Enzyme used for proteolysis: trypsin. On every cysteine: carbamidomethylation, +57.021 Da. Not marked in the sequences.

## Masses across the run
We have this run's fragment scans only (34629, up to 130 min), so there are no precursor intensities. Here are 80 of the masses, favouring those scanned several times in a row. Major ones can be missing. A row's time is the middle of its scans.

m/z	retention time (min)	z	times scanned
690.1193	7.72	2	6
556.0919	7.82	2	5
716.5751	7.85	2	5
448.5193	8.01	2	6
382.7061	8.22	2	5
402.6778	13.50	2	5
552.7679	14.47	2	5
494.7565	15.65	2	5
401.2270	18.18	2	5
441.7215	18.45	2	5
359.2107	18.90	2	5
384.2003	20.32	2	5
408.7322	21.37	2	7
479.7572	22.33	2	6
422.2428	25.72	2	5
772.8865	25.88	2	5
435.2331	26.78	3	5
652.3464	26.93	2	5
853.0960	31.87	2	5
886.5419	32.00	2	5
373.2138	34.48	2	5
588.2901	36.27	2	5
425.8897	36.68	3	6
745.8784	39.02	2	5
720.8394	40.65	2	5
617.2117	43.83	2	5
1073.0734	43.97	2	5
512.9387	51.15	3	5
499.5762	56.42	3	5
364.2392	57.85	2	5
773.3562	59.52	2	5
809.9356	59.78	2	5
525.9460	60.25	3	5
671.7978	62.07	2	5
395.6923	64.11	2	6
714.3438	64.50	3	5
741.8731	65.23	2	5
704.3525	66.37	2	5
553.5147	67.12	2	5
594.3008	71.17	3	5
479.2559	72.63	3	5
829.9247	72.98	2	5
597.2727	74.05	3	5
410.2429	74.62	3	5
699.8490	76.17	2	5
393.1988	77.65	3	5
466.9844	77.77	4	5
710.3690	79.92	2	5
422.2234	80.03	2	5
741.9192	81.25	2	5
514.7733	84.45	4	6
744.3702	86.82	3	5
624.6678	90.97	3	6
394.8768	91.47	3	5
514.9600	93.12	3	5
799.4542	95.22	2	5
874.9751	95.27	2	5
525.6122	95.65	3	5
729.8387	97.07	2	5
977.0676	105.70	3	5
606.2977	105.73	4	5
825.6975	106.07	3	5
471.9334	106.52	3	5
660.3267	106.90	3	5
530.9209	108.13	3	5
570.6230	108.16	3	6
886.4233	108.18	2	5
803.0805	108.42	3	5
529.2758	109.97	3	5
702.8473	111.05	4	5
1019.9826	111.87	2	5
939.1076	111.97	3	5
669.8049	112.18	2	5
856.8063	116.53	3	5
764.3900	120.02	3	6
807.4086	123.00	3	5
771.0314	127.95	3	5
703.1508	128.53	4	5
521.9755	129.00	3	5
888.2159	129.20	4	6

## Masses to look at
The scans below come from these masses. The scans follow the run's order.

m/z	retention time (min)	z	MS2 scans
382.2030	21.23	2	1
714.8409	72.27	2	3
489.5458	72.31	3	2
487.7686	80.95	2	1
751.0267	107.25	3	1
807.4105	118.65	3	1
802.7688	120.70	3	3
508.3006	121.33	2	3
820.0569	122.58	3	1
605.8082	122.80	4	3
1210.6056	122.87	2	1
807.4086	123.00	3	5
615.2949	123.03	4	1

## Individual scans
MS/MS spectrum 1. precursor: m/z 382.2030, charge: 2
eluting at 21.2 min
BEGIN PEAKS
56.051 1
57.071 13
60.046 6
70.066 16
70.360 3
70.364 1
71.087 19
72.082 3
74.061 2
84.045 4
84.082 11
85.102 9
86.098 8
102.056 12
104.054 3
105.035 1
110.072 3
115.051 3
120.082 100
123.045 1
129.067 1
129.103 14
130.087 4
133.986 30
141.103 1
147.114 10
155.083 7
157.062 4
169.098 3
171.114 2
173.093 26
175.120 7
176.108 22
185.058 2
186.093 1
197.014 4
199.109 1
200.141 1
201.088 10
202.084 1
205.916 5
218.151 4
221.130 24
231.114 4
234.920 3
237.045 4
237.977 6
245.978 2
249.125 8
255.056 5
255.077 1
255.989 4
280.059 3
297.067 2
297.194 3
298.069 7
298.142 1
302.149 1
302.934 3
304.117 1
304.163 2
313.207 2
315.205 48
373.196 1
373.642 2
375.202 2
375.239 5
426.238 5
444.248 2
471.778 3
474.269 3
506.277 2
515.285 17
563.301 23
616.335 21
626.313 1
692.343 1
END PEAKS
Proposed peptide: FTAEPAK, probability 99%
Peak identities: 120.082 Imm-F; 315.205 y3+; 173.093 int(TA); 221.130 a2+; 616.335 y6+; 515.285 y5+; 70.066 Imm-P; 129.103 y1-H2O+; 102.056 Imm-E; 84.082 Imm-K-NH3; 147.114 y1+; 249.125 b2+; 155.083 int(TA-H2O); 426.238 y4-H2O+; 130.087 y1-NH3+; 84.045 Imm-E-H2O; 231.114 b2-H2O+; 218.151 y2+; 297.194 y3-H2O+; 169.098 int(PA); 74.061 Imm-T; 444.248 y4+; 302.149 b3-H2O+; 141.103 int(PA-CO); 298.142 int(AEP); 200.141 y2-H2O+; 373.196 precursor-H2O++
Another precursor seems to contribute: AEGMTVR (2+, m/z 382.19): 175.120 y1+; 201.088 b2+; 375.239 y3+; 506.277 y4+; 563.301 y5+; 692.343 y6+

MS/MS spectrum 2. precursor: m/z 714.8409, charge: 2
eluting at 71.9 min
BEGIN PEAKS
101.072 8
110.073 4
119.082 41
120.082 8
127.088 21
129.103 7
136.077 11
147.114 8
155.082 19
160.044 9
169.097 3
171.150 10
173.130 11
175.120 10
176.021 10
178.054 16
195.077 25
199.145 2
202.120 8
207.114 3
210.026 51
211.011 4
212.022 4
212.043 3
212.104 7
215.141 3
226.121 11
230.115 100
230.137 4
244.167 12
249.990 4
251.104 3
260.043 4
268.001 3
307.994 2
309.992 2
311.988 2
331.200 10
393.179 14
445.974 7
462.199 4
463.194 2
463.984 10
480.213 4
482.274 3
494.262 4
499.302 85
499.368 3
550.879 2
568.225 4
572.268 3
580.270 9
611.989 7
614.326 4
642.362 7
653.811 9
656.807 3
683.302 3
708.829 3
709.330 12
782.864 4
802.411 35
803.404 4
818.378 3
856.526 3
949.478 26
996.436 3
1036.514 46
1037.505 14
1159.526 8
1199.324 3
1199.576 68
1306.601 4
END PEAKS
Proposed peptide: TQYSFSTDPNLR, probability 99%
Peak identities: 230.115 b2+; 499.302 y4+; 1199.576 y10+; 1036.514 y9+; 802.411 y7+; 949.478 y8+; 393.179 b3+; 136.077 Imm-Y; 175.120 y1+; 101.072 Imm-Q; 120.082 Imm-F; 202.120 a2+; 212.104 b2-H2O+; 462.199 b4-H2O+; 614.326 y5+; 480.213 b4+; 482.274 y4-NH3+; 251.104 int(YS)

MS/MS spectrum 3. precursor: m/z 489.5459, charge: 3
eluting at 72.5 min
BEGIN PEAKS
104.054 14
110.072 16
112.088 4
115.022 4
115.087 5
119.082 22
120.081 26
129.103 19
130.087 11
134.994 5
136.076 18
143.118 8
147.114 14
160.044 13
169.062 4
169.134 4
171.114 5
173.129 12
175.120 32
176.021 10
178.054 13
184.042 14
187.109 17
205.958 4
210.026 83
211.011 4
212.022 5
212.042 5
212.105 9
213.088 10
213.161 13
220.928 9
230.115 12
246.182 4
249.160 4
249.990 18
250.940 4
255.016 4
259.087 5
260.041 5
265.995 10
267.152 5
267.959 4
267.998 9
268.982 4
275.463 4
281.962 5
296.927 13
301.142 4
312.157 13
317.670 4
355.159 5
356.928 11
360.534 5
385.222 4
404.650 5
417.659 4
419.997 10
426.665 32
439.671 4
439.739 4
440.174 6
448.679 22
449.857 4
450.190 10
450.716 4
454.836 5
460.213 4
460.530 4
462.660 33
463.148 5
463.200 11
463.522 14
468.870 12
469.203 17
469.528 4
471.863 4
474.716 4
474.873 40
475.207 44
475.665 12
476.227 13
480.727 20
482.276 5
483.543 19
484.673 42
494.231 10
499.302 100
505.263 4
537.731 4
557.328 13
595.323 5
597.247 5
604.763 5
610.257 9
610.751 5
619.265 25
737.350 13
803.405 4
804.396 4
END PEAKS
Proposed peptide: TQYSFSTDPNLR with a calcium ion in place of two protons (+37.947 Da) (unlocalised), probability 40%; or something unlisted, probability 60%
Peak identities: 499.302 y4+; 175.120 y1+; 120.081 Imm-F; 619.265 y10++; 483.543 precursor-H2O+++; 136.076 Imm-Y; 230.115 b2+; 213.088 b2-NH3+; 610.257 b5-NH3+; 212.105 b2-H2O+; 610.751 y10-NH3++; 482.276 y4-NH3+; 112.088 Imm-R-NH3; 537.731 y9++; 385.222 y3-NH3+

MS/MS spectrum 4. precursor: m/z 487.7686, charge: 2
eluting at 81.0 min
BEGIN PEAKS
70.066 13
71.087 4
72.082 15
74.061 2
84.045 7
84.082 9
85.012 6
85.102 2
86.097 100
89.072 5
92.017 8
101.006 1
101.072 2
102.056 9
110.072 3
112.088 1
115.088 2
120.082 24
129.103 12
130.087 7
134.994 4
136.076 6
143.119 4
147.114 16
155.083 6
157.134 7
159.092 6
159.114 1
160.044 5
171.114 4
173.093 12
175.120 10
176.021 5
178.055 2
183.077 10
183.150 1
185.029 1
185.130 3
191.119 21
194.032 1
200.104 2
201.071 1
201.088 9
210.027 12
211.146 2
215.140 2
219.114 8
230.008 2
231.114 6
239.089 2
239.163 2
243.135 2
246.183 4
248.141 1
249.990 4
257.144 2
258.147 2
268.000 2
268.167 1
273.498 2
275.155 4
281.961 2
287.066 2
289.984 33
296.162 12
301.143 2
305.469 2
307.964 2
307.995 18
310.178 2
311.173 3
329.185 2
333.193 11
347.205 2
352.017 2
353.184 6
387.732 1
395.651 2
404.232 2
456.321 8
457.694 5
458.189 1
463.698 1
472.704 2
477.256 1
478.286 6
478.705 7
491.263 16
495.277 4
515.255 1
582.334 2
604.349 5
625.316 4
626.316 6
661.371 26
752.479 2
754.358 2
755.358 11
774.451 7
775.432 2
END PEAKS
Proposed peptide: EALGLSAWK, probability 99%
Peak identities: 86.097 Imm-L/I; 661.371 y6+; 491.263 y4+; 147.114 y1+; 173.093 a2+; 129.103 y1-H2O+; 296.162 b3-H2O+; 333.193 y2+; 183.077 b2-H2O+; 102.056 a1+; 84.082 Imm-K-NH3; 201.088 b2+; 130.087 y1-NH3+; 774.451 y7+; 84.045 Imm-E-H2O; 353.184 b4-H2O+; 159.092 Imm-W; 604.349 y5+; 329.185 int(GLSA); 258.147 int(GLS); 404.232 y3+; 387.732 y7++

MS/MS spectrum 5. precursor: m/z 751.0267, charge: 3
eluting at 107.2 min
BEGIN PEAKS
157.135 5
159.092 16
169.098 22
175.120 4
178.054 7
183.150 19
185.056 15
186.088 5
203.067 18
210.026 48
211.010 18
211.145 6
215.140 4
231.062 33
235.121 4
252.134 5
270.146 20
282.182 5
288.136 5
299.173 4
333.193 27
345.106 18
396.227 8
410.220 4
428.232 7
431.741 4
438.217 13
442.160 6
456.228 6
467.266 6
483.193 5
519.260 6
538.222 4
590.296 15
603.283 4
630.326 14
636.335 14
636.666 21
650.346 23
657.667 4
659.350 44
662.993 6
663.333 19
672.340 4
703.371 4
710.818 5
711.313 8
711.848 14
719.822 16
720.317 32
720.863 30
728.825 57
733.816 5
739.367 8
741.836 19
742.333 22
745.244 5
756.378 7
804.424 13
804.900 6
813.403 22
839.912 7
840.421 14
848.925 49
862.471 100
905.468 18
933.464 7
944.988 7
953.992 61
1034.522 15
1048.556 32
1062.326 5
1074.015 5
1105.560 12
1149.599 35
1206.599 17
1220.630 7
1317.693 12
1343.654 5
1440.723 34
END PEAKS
Proposed peptide: DDNPLANAPHTATETLAGEWK, probability 99%
Peak identities: 953.992 y18++; 848.925 y16++; 1440.723 y13+; 231.062 b2+; 720.863 y13++; 333.193 y2+; 813.403 y15++; 169.098 int(AP); 636.666 y18+++ M+1; 663.333 y12-H2O++; 183.150 int(PL-CO); 905.468 y17++; 345.106 b3+; 203.067 a2+; 1206.599 y11+; 159.092 Imm-W; 590.296 y5+; 1034.522 y9+; 840.421 y16-NH3++; 636.335 y18+++; 711.848 y13-H2O++; 804.424 y7+; 1105.560 y10+; 396.227 int(NPLA); 933.464 y8+; 944.988 y18-H2O++; 756.378 y14++; 839.912 y16-H2O++; 804.900 y15-NH3++; 211.145 int(PL); 442.160 b4+; 519.260 y4+; 467.266 int(PLANA); 282.182 int(PLA); 1343.654 y12+; 186.088 int(AN); 538.222 b5-NH3+; 299.173 int(LAN); 703.371 y6+; 672.340 y12++; 215.140 int(TL); 235.121 int(PH)

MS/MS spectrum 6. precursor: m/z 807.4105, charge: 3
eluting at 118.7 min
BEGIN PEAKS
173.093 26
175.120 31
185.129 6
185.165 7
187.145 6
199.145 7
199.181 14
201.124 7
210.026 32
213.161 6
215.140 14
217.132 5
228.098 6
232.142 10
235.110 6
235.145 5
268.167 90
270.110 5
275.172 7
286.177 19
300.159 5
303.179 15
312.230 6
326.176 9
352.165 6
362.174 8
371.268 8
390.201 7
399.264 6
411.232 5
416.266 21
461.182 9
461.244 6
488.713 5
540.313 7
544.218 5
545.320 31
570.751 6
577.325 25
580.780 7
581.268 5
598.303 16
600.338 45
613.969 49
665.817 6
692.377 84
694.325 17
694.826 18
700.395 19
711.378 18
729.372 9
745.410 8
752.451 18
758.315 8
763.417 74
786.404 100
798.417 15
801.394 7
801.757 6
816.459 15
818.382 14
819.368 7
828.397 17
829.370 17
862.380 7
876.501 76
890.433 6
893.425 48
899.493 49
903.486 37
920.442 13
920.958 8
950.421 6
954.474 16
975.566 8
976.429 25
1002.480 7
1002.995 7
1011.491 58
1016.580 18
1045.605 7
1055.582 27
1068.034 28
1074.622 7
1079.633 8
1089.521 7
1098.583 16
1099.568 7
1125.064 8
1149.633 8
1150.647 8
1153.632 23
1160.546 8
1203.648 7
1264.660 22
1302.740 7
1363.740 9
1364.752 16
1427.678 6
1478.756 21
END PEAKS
Proposed peptide: ATLIDGAYHDVDSSVLAFEIAGR, probability 99%
Peak identities: 268.167 b3-H2O+; 692.377 y6+; 876.501 y8+; 763.417 y7+; 1011.491 y19++; 175.120 y1+; 1068.034 y20++; 173.093 b2+; 1264.660 y12+; 416.266 y4+; 1478.756 y14+; 286.177 b3+; 303.179 y3+; 232.142 y2+; 1363.740 y13+; 745.410 y7-H2O+; 975.566 y9+; 371.268 a4+; 1149.633 y11+; 1002.480 y19-H2O++; 1002.995 b19++; 399.264 b4+; 461.244 int(LAFE); 352.165 int(HDV)

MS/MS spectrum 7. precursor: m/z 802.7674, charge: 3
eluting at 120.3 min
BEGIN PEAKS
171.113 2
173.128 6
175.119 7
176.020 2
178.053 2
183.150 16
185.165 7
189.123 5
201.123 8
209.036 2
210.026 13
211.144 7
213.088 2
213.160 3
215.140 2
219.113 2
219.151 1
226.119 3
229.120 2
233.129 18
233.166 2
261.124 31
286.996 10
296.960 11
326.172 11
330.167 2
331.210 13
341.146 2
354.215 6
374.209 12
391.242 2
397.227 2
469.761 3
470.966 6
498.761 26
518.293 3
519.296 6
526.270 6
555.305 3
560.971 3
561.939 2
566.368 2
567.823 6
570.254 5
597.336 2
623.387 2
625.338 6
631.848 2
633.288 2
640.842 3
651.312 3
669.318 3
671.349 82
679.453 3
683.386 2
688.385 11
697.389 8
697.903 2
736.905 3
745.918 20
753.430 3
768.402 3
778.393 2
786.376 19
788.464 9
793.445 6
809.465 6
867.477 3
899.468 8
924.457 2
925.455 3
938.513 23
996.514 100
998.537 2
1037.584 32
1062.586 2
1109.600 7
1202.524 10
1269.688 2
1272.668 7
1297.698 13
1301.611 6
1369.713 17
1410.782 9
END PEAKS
Proposed peptide: VANKPLWEVPYLPIDPQDVGR, probability 99%
Peak identities: 996.514 y9+; 671.349 y6+; 1037.584 b9+; 261.124 int(PY); 498.761 y9++; 938.513 b8+; 786.376 y7+; 233.129 int(PY-CO); 1369.713 y12+; 183.150 int(PL-CO); 1297.698 b11+; 331.210 y3+; 374.209 int(PYL); 326.172 int(EVP); 1410.782 b12+; 899.468 y8+; 697.389 b12-NH3++; 201.123 int(EV-CO); 1109.600 y10+; 175.119 y1+; 1272.668 y11+; 211.144 int(PL); 526.270 int(PLWE); 519.296 b9++; 567.823 b10++; 625.338 int(PLWEV); 809.465 b7+; 226.119 int(PQ); 640.842 b11-NH3++; 469.761 b8++; 555.305 y10++; 341.146 int(DPQ); 171.113 b2+; 623.387 b6+; 213.088 int(DP); 229.120 int(EV); 397.227 int(PLW)

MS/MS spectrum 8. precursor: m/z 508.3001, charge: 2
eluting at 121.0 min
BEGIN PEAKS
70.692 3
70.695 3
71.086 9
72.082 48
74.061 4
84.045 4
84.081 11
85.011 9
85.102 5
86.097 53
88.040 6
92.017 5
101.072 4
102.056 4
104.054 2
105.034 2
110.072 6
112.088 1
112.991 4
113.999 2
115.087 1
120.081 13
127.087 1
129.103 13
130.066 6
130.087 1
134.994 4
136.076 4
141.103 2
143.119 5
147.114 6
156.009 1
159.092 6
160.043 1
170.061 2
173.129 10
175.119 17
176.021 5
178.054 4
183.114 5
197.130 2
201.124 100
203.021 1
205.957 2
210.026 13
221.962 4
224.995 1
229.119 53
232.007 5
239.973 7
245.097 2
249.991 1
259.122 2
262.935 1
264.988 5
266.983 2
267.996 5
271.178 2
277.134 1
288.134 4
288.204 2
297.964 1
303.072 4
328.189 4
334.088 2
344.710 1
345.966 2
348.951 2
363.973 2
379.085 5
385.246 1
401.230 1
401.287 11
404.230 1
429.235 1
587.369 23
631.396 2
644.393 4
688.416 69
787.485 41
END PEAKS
Proposed peptide: DLVTWILR, probability 99%
Peak identities: 201.124 a2+; 688.416 y5+; 229.119 b2+; 86.097 Imm-L/I; 72.082 Imm-V; 787.485 y6+; 587.369 y4+; 175.119 y1+; 401.287 y3+; 88.040 a1+; 159.092 Imm-W; 288.134 int(TW); 328.189 b3+; 74.061 Imm-T; 288.204 y2+; 271.178 y2-NH3+; 429.235 b4+; 112.088 Imm-R-NH3; 344.710 y5++

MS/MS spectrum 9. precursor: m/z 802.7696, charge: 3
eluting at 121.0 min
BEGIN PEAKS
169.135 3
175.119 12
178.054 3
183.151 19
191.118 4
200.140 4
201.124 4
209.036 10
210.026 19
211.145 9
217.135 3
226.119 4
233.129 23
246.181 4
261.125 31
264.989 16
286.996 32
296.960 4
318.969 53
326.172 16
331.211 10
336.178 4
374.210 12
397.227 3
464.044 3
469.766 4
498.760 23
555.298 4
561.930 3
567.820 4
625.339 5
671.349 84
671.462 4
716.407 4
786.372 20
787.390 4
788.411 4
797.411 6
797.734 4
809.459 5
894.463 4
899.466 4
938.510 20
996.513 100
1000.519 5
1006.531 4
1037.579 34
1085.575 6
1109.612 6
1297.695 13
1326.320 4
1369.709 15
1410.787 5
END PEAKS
The same precursor as scan 7. The peaks in common include scan 7's y6+, y7+, y8+, y9+, y9++, y10+, y10++ and y12+.
Proposed peptide: VANKPLWEVPYLPIDPQDVGR, probability 99%
Peak identities: 996.513 y9+; 671.349 y6+; 1037.579 b9+; 261.125 int(PY); 498.760 y9++; 233.129 int(PY-CO); 786.372 y7+; 938.510 b8+; 183.151 int(PL-CO); 326.172 int(EVP); 1369.709 y12+; 1297.695 b11+; 175.119 y1+; 374.210 int(PYL); 331.211 y3+; 211.145 int(PL); 1109.612 y10+; 809.459 b7+; 625.339 int(PLWEV); 1410.787 b12+; 899.466 y8+; 226.119 int(PQ); 555.298 y10++; 469.766 b8++; 336.178 y6++; 567.820 b10++; 397.227 int(PLW)

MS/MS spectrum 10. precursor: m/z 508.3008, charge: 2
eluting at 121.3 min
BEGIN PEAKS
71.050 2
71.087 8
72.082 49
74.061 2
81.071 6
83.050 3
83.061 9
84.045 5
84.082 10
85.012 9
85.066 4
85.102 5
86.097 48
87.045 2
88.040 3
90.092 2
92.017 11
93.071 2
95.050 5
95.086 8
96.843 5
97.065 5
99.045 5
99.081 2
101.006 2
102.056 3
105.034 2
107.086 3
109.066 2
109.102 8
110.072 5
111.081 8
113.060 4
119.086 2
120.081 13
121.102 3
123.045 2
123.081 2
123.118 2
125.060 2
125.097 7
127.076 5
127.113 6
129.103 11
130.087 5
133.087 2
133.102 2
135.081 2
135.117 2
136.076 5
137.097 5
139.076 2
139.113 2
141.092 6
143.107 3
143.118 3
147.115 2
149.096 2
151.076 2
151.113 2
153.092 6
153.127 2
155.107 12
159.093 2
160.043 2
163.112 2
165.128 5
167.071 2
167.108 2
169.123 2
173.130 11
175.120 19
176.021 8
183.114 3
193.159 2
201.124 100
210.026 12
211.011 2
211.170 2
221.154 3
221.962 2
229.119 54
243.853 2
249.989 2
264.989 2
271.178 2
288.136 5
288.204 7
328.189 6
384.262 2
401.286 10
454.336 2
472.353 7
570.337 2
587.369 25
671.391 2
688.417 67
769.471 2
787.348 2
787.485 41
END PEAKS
The same precursor as scan 8 and at about the same time. Shared peaks include scan 8's b2+, b3+, y1+, y2+, y3+, y4+, y5+ and y6+.
Proposed peptide: DLVTWILR, probability 99%
Peak identities: 201.124 a2+; 688.417 y5+; 229.119 b2+; 72.082 Imm-V; 86.097 Imm-L/I; 787.485 y6+; 587.369 y4+; 175.120 y1+; 401.286 y3+; 288.204 y2+; 328.189 b3+; 288.136 int(TW); 88.040 a1+; 271.178 y2-NH3+; 769.471 y6-H2O+; 570.337 y4-NH3+; 74.061 Imm-T; 159.093 Imm-W; 384.262 y3-NH3+; 671.391 y5-NH3+

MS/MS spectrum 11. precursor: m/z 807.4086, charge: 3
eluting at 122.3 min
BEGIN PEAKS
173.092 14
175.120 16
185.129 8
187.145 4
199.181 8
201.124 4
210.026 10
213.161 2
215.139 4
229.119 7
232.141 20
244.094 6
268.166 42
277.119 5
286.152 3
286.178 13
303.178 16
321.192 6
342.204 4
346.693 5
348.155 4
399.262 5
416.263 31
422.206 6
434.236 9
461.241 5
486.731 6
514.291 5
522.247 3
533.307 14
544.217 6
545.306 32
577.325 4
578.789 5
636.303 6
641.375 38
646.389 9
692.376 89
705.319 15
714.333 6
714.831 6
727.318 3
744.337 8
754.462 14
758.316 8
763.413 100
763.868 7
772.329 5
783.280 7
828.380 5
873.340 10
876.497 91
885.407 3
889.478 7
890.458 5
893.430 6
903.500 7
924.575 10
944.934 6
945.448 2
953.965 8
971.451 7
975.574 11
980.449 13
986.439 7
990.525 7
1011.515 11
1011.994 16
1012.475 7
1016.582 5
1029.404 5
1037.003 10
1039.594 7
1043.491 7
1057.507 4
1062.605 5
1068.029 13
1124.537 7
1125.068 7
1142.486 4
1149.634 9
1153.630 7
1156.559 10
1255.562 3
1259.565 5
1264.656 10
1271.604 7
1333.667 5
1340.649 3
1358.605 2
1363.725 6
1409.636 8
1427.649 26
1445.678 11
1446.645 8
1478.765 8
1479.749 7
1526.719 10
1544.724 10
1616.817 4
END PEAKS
The same precursor as scan 6, but 4 min later. Shared peaks include that scan's y7+, y8+, y9+, y11+, y12+, y13+, y14+ and y20++.
Proposed peptide: ATLIDGAYHDVDSSVLAFEIAGR, probability 99%
Peak identities: 763.413 y7+; 876.497 y8+; 692.376 y6+; 268.166 b3-H2O+; 545.306 y5+; 416.263 y4+; 1427.649 b14-H2O+; 232.141 y2+; 303.178 y3+; 175.120 y1+; 173.092 b2+; 1068.029 y20++; 286.178 b3+; 1445.678 b14+; 975.574 y9+; 1526.719 b15-H2O+; 1264.656 y12+; 1544.724 b15+; 1156.559 b11+; 1149.634 y11+; 1478.765 y14+; 953.965 y18++; 185.129 int(LA); 1271.604 b12+; 763.868 b15-H2O++; 229.119 int(ID); 714.831 b14-H2O++ M+1; 1363.725 y13+; 244.094 int(DGA); 714.333 b14-H2O++; 636.303 b12++; 399.262 b4+; 1062.605 y10+; 514.291 b5+; 578.789 b11++; 277.119 int(FE); 461.241 int(LAFE); 346.693 y6++; 201.124 int(ID-CO); 1057.507 b10+; 348.155 int(AFE); 342.204 int(LID); 215.139 int(TL); 187.145 int(TL-CO); 286.152 y3-NH3+; 945.448 y18-NH3++; 213.161 int(VL)

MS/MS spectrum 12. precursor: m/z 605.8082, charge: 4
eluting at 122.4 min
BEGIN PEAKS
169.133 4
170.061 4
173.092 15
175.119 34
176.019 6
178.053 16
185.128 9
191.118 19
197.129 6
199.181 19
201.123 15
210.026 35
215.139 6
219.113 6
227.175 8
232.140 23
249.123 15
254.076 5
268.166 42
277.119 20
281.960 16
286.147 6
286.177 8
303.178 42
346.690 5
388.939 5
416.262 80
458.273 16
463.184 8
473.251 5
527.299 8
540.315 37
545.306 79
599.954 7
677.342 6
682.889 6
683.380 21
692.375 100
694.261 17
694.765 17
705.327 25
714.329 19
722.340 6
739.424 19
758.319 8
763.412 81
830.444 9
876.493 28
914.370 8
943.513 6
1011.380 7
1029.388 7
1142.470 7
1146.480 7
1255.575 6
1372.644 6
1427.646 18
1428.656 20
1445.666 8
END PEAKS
Same neutral mass as scan 11, at another charge and at about the same time. Recurring here: scan 11's y2+, y3+, y4+, y5+, y6+, y6++, y7+ and y8+.
Proposed peptide: ATLIDGAYHDVDSSVLAFEIAGR, probability 99%
Peak identities: 692.375 y6+; 763.412 y7+; 416.262 y4+; 545.306 y5+; 268.166 b3-H2O+; 303.178 y3+; 175.119 y1+; 876.493 y8+; 232.140 y2+; 1428.656 b14-H2O+ M+1; 277.119 int(FE); 714.329 b14-H2O++; 191.118 int(AF-CO); 199.181 int(LI-CO); 1427.646 b14-H2O+; 249.123 int(FE-CO); 173.092 b2+; 185.128 int(LA); 1445.666 b14+; 527.299 y5-H2O+; 286.177 b3+; 227.175 int(LI); 197.129 int(TL-H2O); 215.139 int(TL); 219.113 int(AF); 346.690 y6++

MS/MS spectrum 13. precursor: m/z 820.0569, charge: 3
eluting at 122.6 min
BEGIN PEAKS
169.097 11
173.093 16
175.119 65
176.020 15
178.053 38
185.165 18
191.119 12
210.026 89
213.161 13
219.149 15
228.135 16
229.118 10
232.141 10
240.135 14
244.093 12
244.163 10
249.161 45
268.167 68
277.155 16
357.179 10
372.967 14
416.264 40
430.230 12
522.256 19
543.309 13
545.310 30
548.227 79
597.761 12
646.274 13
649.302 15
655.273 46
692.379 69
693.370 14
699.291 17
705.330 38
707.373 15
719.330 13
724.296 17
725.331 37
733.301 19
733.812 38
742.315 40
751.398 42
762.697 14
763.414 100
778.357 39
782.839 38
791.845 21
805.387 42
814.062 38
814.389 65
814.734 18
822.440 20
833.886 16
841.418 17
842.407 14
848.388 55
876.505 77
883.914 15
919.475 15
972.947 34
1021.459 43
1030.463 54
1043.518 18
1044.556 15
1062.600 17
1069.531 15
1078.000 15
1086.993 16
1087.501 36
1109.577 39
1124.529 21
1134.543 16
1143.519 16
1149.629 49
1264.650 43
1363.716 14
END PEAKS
Against scan 6, the neutral mass is about 37.94 Da heavier. Recurring here: scan 6's y2+, y4+, y6+, y7+, y8+, y11+, y12+ and y13+. Moved by the same mass, divided by the ion's charge: scan 6's y19++ to 1030.463, y20++ to 1086.993.
Proposed peptide: ATLIDGAYHDVDSSVLAFEIAGR plus a calcium ion in place of two protons (+37.947 Da), site not determined, probability 90%
Peak identities: 763.414 y7+; 548.227 b10++; 876.505 y8+; 692.379 y6+; 268.167 b3-H2O+; 175.119 y1+; 814.389 precursor-NH3+++; 848.388 b16++; 1030.463 y19++; 1149.629 y11+; 655.273 b12++; 1264.650 y12+; 1021.459 y19-H2O++; 416.264 y4+; 742.315 b14++; 814.062 precursor-H2O+++; 782.839 b15-H2O++; 1087.501 y20++ M+1; 972.947 y18++; 545.310 y5+; 791.845 b15++; 733.301 b14-H2O++; 185.165 int(VL-CO); 1062.600 y10+; 1134.543 y21-H2O++; 1086.993 y20++; 173.093 b2+; 1078.000 y20-H2O++; 883.914 b17++; 1363.716 y13+; 762.697 y21+++; 646.274 b12-H2O++; 213.161 int(VL); 597.761 b11++; 430.230 y8-NH3++; 244.093 int(DGA); 232.141 y2+; 229.118 int(ID); 357.179 int(IDGA)

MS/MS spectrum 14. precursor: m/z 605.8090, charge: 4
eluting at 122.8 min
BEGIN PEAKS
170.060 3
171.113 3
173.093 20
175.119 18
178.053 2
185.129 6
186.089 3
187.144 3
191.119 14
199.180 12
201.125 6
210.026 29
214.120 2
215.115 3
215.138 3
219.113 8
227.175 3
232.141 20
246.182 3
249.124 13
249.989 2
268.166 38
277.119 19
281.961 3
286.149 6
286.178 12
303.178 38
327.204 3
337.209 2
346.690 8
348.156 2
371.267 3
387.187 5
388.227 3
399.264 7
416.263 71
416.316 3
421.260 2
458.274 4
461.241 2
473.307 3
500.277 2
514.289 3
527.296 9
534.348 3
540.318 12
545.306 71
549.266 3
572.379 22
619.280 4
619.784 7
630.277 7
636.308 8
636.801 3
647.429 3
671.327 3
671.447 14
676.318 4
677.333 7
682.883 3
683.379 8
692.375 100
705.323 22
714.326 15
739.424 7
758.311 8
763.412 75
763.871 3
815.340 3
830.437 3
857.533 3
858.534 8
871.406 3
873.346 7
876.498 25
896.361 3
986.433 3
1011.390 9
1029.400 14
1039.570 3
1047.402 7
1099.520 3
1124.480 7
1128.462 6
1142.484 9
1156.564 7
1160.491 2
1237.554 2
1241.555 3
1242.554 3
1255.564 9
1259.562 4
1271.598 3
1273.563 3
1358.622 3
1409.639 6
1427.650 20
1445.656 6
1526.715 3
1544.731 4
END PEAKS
The same neutral mass as scan 6, in a different charge state, but 4 min later. Shared peaks include that scan's b4+, y1+, y2+, y3+, y4+, y6+, y7+ and y8+.
Proposed peptide: ATLIDGAYHDVDSSVLAFEIAGR, probability 99%
Peak identities: 692.375 y6+; 763.412 y7+; 545.306 y5+; 416.263 y4+; 303.178 y3+; 268.166 b3-H2O+; 876.498 y8+; 1427.650 b14-H2O+; 173.093 b2+; 232.141 y2+; 277.119 int(FE); 175.119 y1+; 714.326 b14-H2O++; 191.119 int(AF-CO); 249.124 int(FE-CO); 199.180 int(LI-CO); 286.178 b3+; 527.296 y5-H2O+; 219.113 int(AF); 636.308 b12++; 346.690 y6++; 399.264 b4+; 1156.564 b11+; 1445.656 b14+; 286.149 y3-NH3+; 185.129 int(LA); 1544.731 b15+; 187.144 int(TL-CO); 371.267 a4+; 514.289 b5+; 1526.715 b15-H2O+; 1271.598 b12+; 215.138 int(TL); 1358.622 b13+; 215.115 y2-NH3+; 227.175 int(LI); 348.156 int(AFE); 461.241 int(LAFE)

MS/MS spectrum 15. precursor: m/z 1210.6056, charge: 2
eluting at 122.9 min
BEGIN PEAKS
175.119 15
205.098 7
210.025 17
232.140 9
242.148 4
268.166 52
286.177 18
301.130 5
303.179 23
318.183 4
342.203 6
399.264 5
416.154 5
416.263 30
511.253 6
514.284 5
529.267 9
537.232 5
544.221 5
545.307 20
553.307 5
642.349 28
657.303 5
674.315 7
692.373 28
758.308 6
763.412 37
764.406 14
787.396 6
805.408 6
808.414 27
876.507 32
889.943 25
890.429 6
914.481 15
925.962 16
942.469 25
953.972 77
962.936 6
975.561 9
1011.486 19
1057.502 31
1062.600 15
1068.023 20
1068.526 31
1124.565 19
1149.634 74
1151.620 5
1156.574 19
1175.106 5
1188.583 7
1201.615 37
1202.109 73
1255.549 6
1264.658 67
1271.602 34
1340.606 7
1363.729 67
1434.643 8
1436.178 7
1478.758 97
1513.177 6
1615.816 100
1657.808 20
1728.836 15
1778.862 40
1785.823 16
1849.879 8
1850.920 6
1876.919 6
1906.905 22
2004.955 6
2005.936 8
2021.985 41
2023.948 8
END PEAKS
Same neutral mass as scan 12, at another charge and at about the same time. Recurring here: that scan's y1+, y2+, y3+, y4+, y5+, y6+, y7+ and y8+.
Proposed peptide: ATLIDGAYHDVDSSVLAFEIAGR, probability 99%
Peak identities: 1615.816 y15+; 1478.758 y14+; 953.972 y18++; 1149.634 y11+; 1202.109 precursor-NH3++; 1363.729 y13+; 1264.658 y12+; 268.166 b3-H2O+; 2021.985 y19+; 1778.862 y16+; 1201.615 precursor-H2O++; 763.412 y7+; 1271.602 b12+; 876.507 y8+; 1068.526 y20++ M+1; 1057.502 b10+; 416.263 y4+; 692.373 y6+; 642.349 b7+; 808.414 y15++; 942.469 b9+; 889.943 y16++; 303.179 y3+; 1906.905 y18+; 1068.023 y20++; 1657.808 b16+; 545.307 y5+; 1011.486 y19++; 1124.565 y21++; 1156.574 b11+; 286.177 b3+; 1728.836 b17+; 175.119 y1+; 914.481 a9+; 1062.600 y10+; 975.561 y9+; 232.140 y2+; 1849.879 y17+; 1340.606 b13-H2O+; 805.408 b8+; 787.396 b8-H2O+; 2004.955 b19+; 342.203 int(LID); 1175.106 y22++; 514.284 b5+; 301.130 int(YH); 553.307 b6-H2O+; 399.264 b4+; 242.148 int(IAG)

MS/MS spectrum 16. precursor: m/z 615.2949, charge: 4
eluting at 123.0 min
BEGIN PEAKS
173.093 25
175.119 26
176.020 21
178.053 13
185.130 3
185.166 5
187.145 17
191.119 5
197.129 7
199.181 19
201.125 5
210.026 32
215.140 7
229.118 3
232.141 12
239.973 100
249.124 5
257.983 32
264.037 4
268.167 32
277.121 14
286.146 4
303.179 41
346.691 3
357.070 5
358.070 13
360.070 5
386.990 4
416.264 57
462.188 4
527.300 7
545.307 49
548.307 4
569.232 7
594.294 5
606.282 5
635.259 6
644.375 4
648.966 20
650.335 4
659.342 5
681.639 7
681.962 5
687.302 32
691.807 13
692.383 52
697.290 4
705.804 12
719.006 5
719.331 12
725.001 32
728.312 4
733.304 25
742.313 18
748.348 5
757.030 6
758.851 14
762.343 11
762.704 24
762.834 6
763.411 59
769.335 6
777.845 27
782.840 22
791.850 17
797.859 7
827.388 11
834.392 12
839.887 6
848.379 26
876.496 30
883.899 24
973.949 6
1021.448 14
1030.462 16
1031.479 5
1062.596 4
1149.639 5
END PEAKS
Same neutral mass as scan 13, in a different charge state and at about the same time. Recurring here: scan 13's y5+, y6+, y7+, y8+, y10+, y11+, y19++ and y21+++.
Proposed peptide: ATLIDGAYHDVDSSVLAFEIAGR and a calcium ion in place of two protons (+37.947 Da), position not fixed by the fragments, probability 90%
Peak identities: 763.411 y7+; 416.264 y4+; 692.383 y6+; 545.307 y5+; 303.179 y3+; 725.001 y20+++; 268.167 b3-H2O+; 687.302 y19+++; 876.496 y8+; 848.379 b16++; 175.119 y1+; 733.304 b14-H2O++; 173.093 b2+; 762.704 y21+++; 883.899 b17++; 782.840 b15-H2O++; 648.966 y18+++; 742.313 b14++; 791.850 b15++; 187.145 int(TL-CO); 1030.462 y19++; 277.121 int(FE); 1021.448 y19-H2O++; 758.851 y14++; 232.141 y2+; 827.388 y15++; 215.140 int(TL); 527.300 y5-H2O+; 197.129 int(TL-H2O); 1149.639 y11+; 249.124 int(FE-CO); 606.282 y16+++; 201.125 int(ID-CO); 1062.596 y10+; 286.146 y3-NH3+; 346.691 y6++; 229.118 int(ID); 185.130 int(LA)

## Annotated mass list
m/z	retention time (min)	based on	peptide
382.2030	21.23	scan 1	FTAEPAK
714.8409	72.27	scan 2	TQYSFSTDPNLR
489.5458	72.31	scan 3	TQYSFSTDPNLR plus a calcium ion in place of two protons (+37.947 Da), site not determined (only a guess)
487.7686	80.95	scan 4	EALGLSAWK
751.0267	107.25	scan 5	DDNPLANAPHTATETLAGEWK
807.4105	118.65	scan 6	ATLIDGAYHDVDSSVLAFEIAGR
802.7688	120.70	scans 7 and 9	VANKPLWEVPYLPIDPQDVGR
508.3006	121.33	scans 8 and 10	DLVTWILR
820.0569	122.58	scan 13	ATLIDGAYHDVDSSVLAFEIAGR, carrying a calcium ion in place of two protons (+37.947 Da) at an undetermined site
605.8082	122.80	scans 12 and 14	ATLIDGAYHDVDSSVLAFEIAGR
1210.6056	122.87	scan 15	ATLIDGAYHDVDSSVLAFEIAGR
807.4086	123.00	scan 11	ATLIDGAYHDVDSSVLAFEIAGR
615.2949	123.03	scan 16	ATLIDGAYHDVDSSVLAFEIAGR with a calcium ion in place of two protons (+37.947 Da) (unlocalised)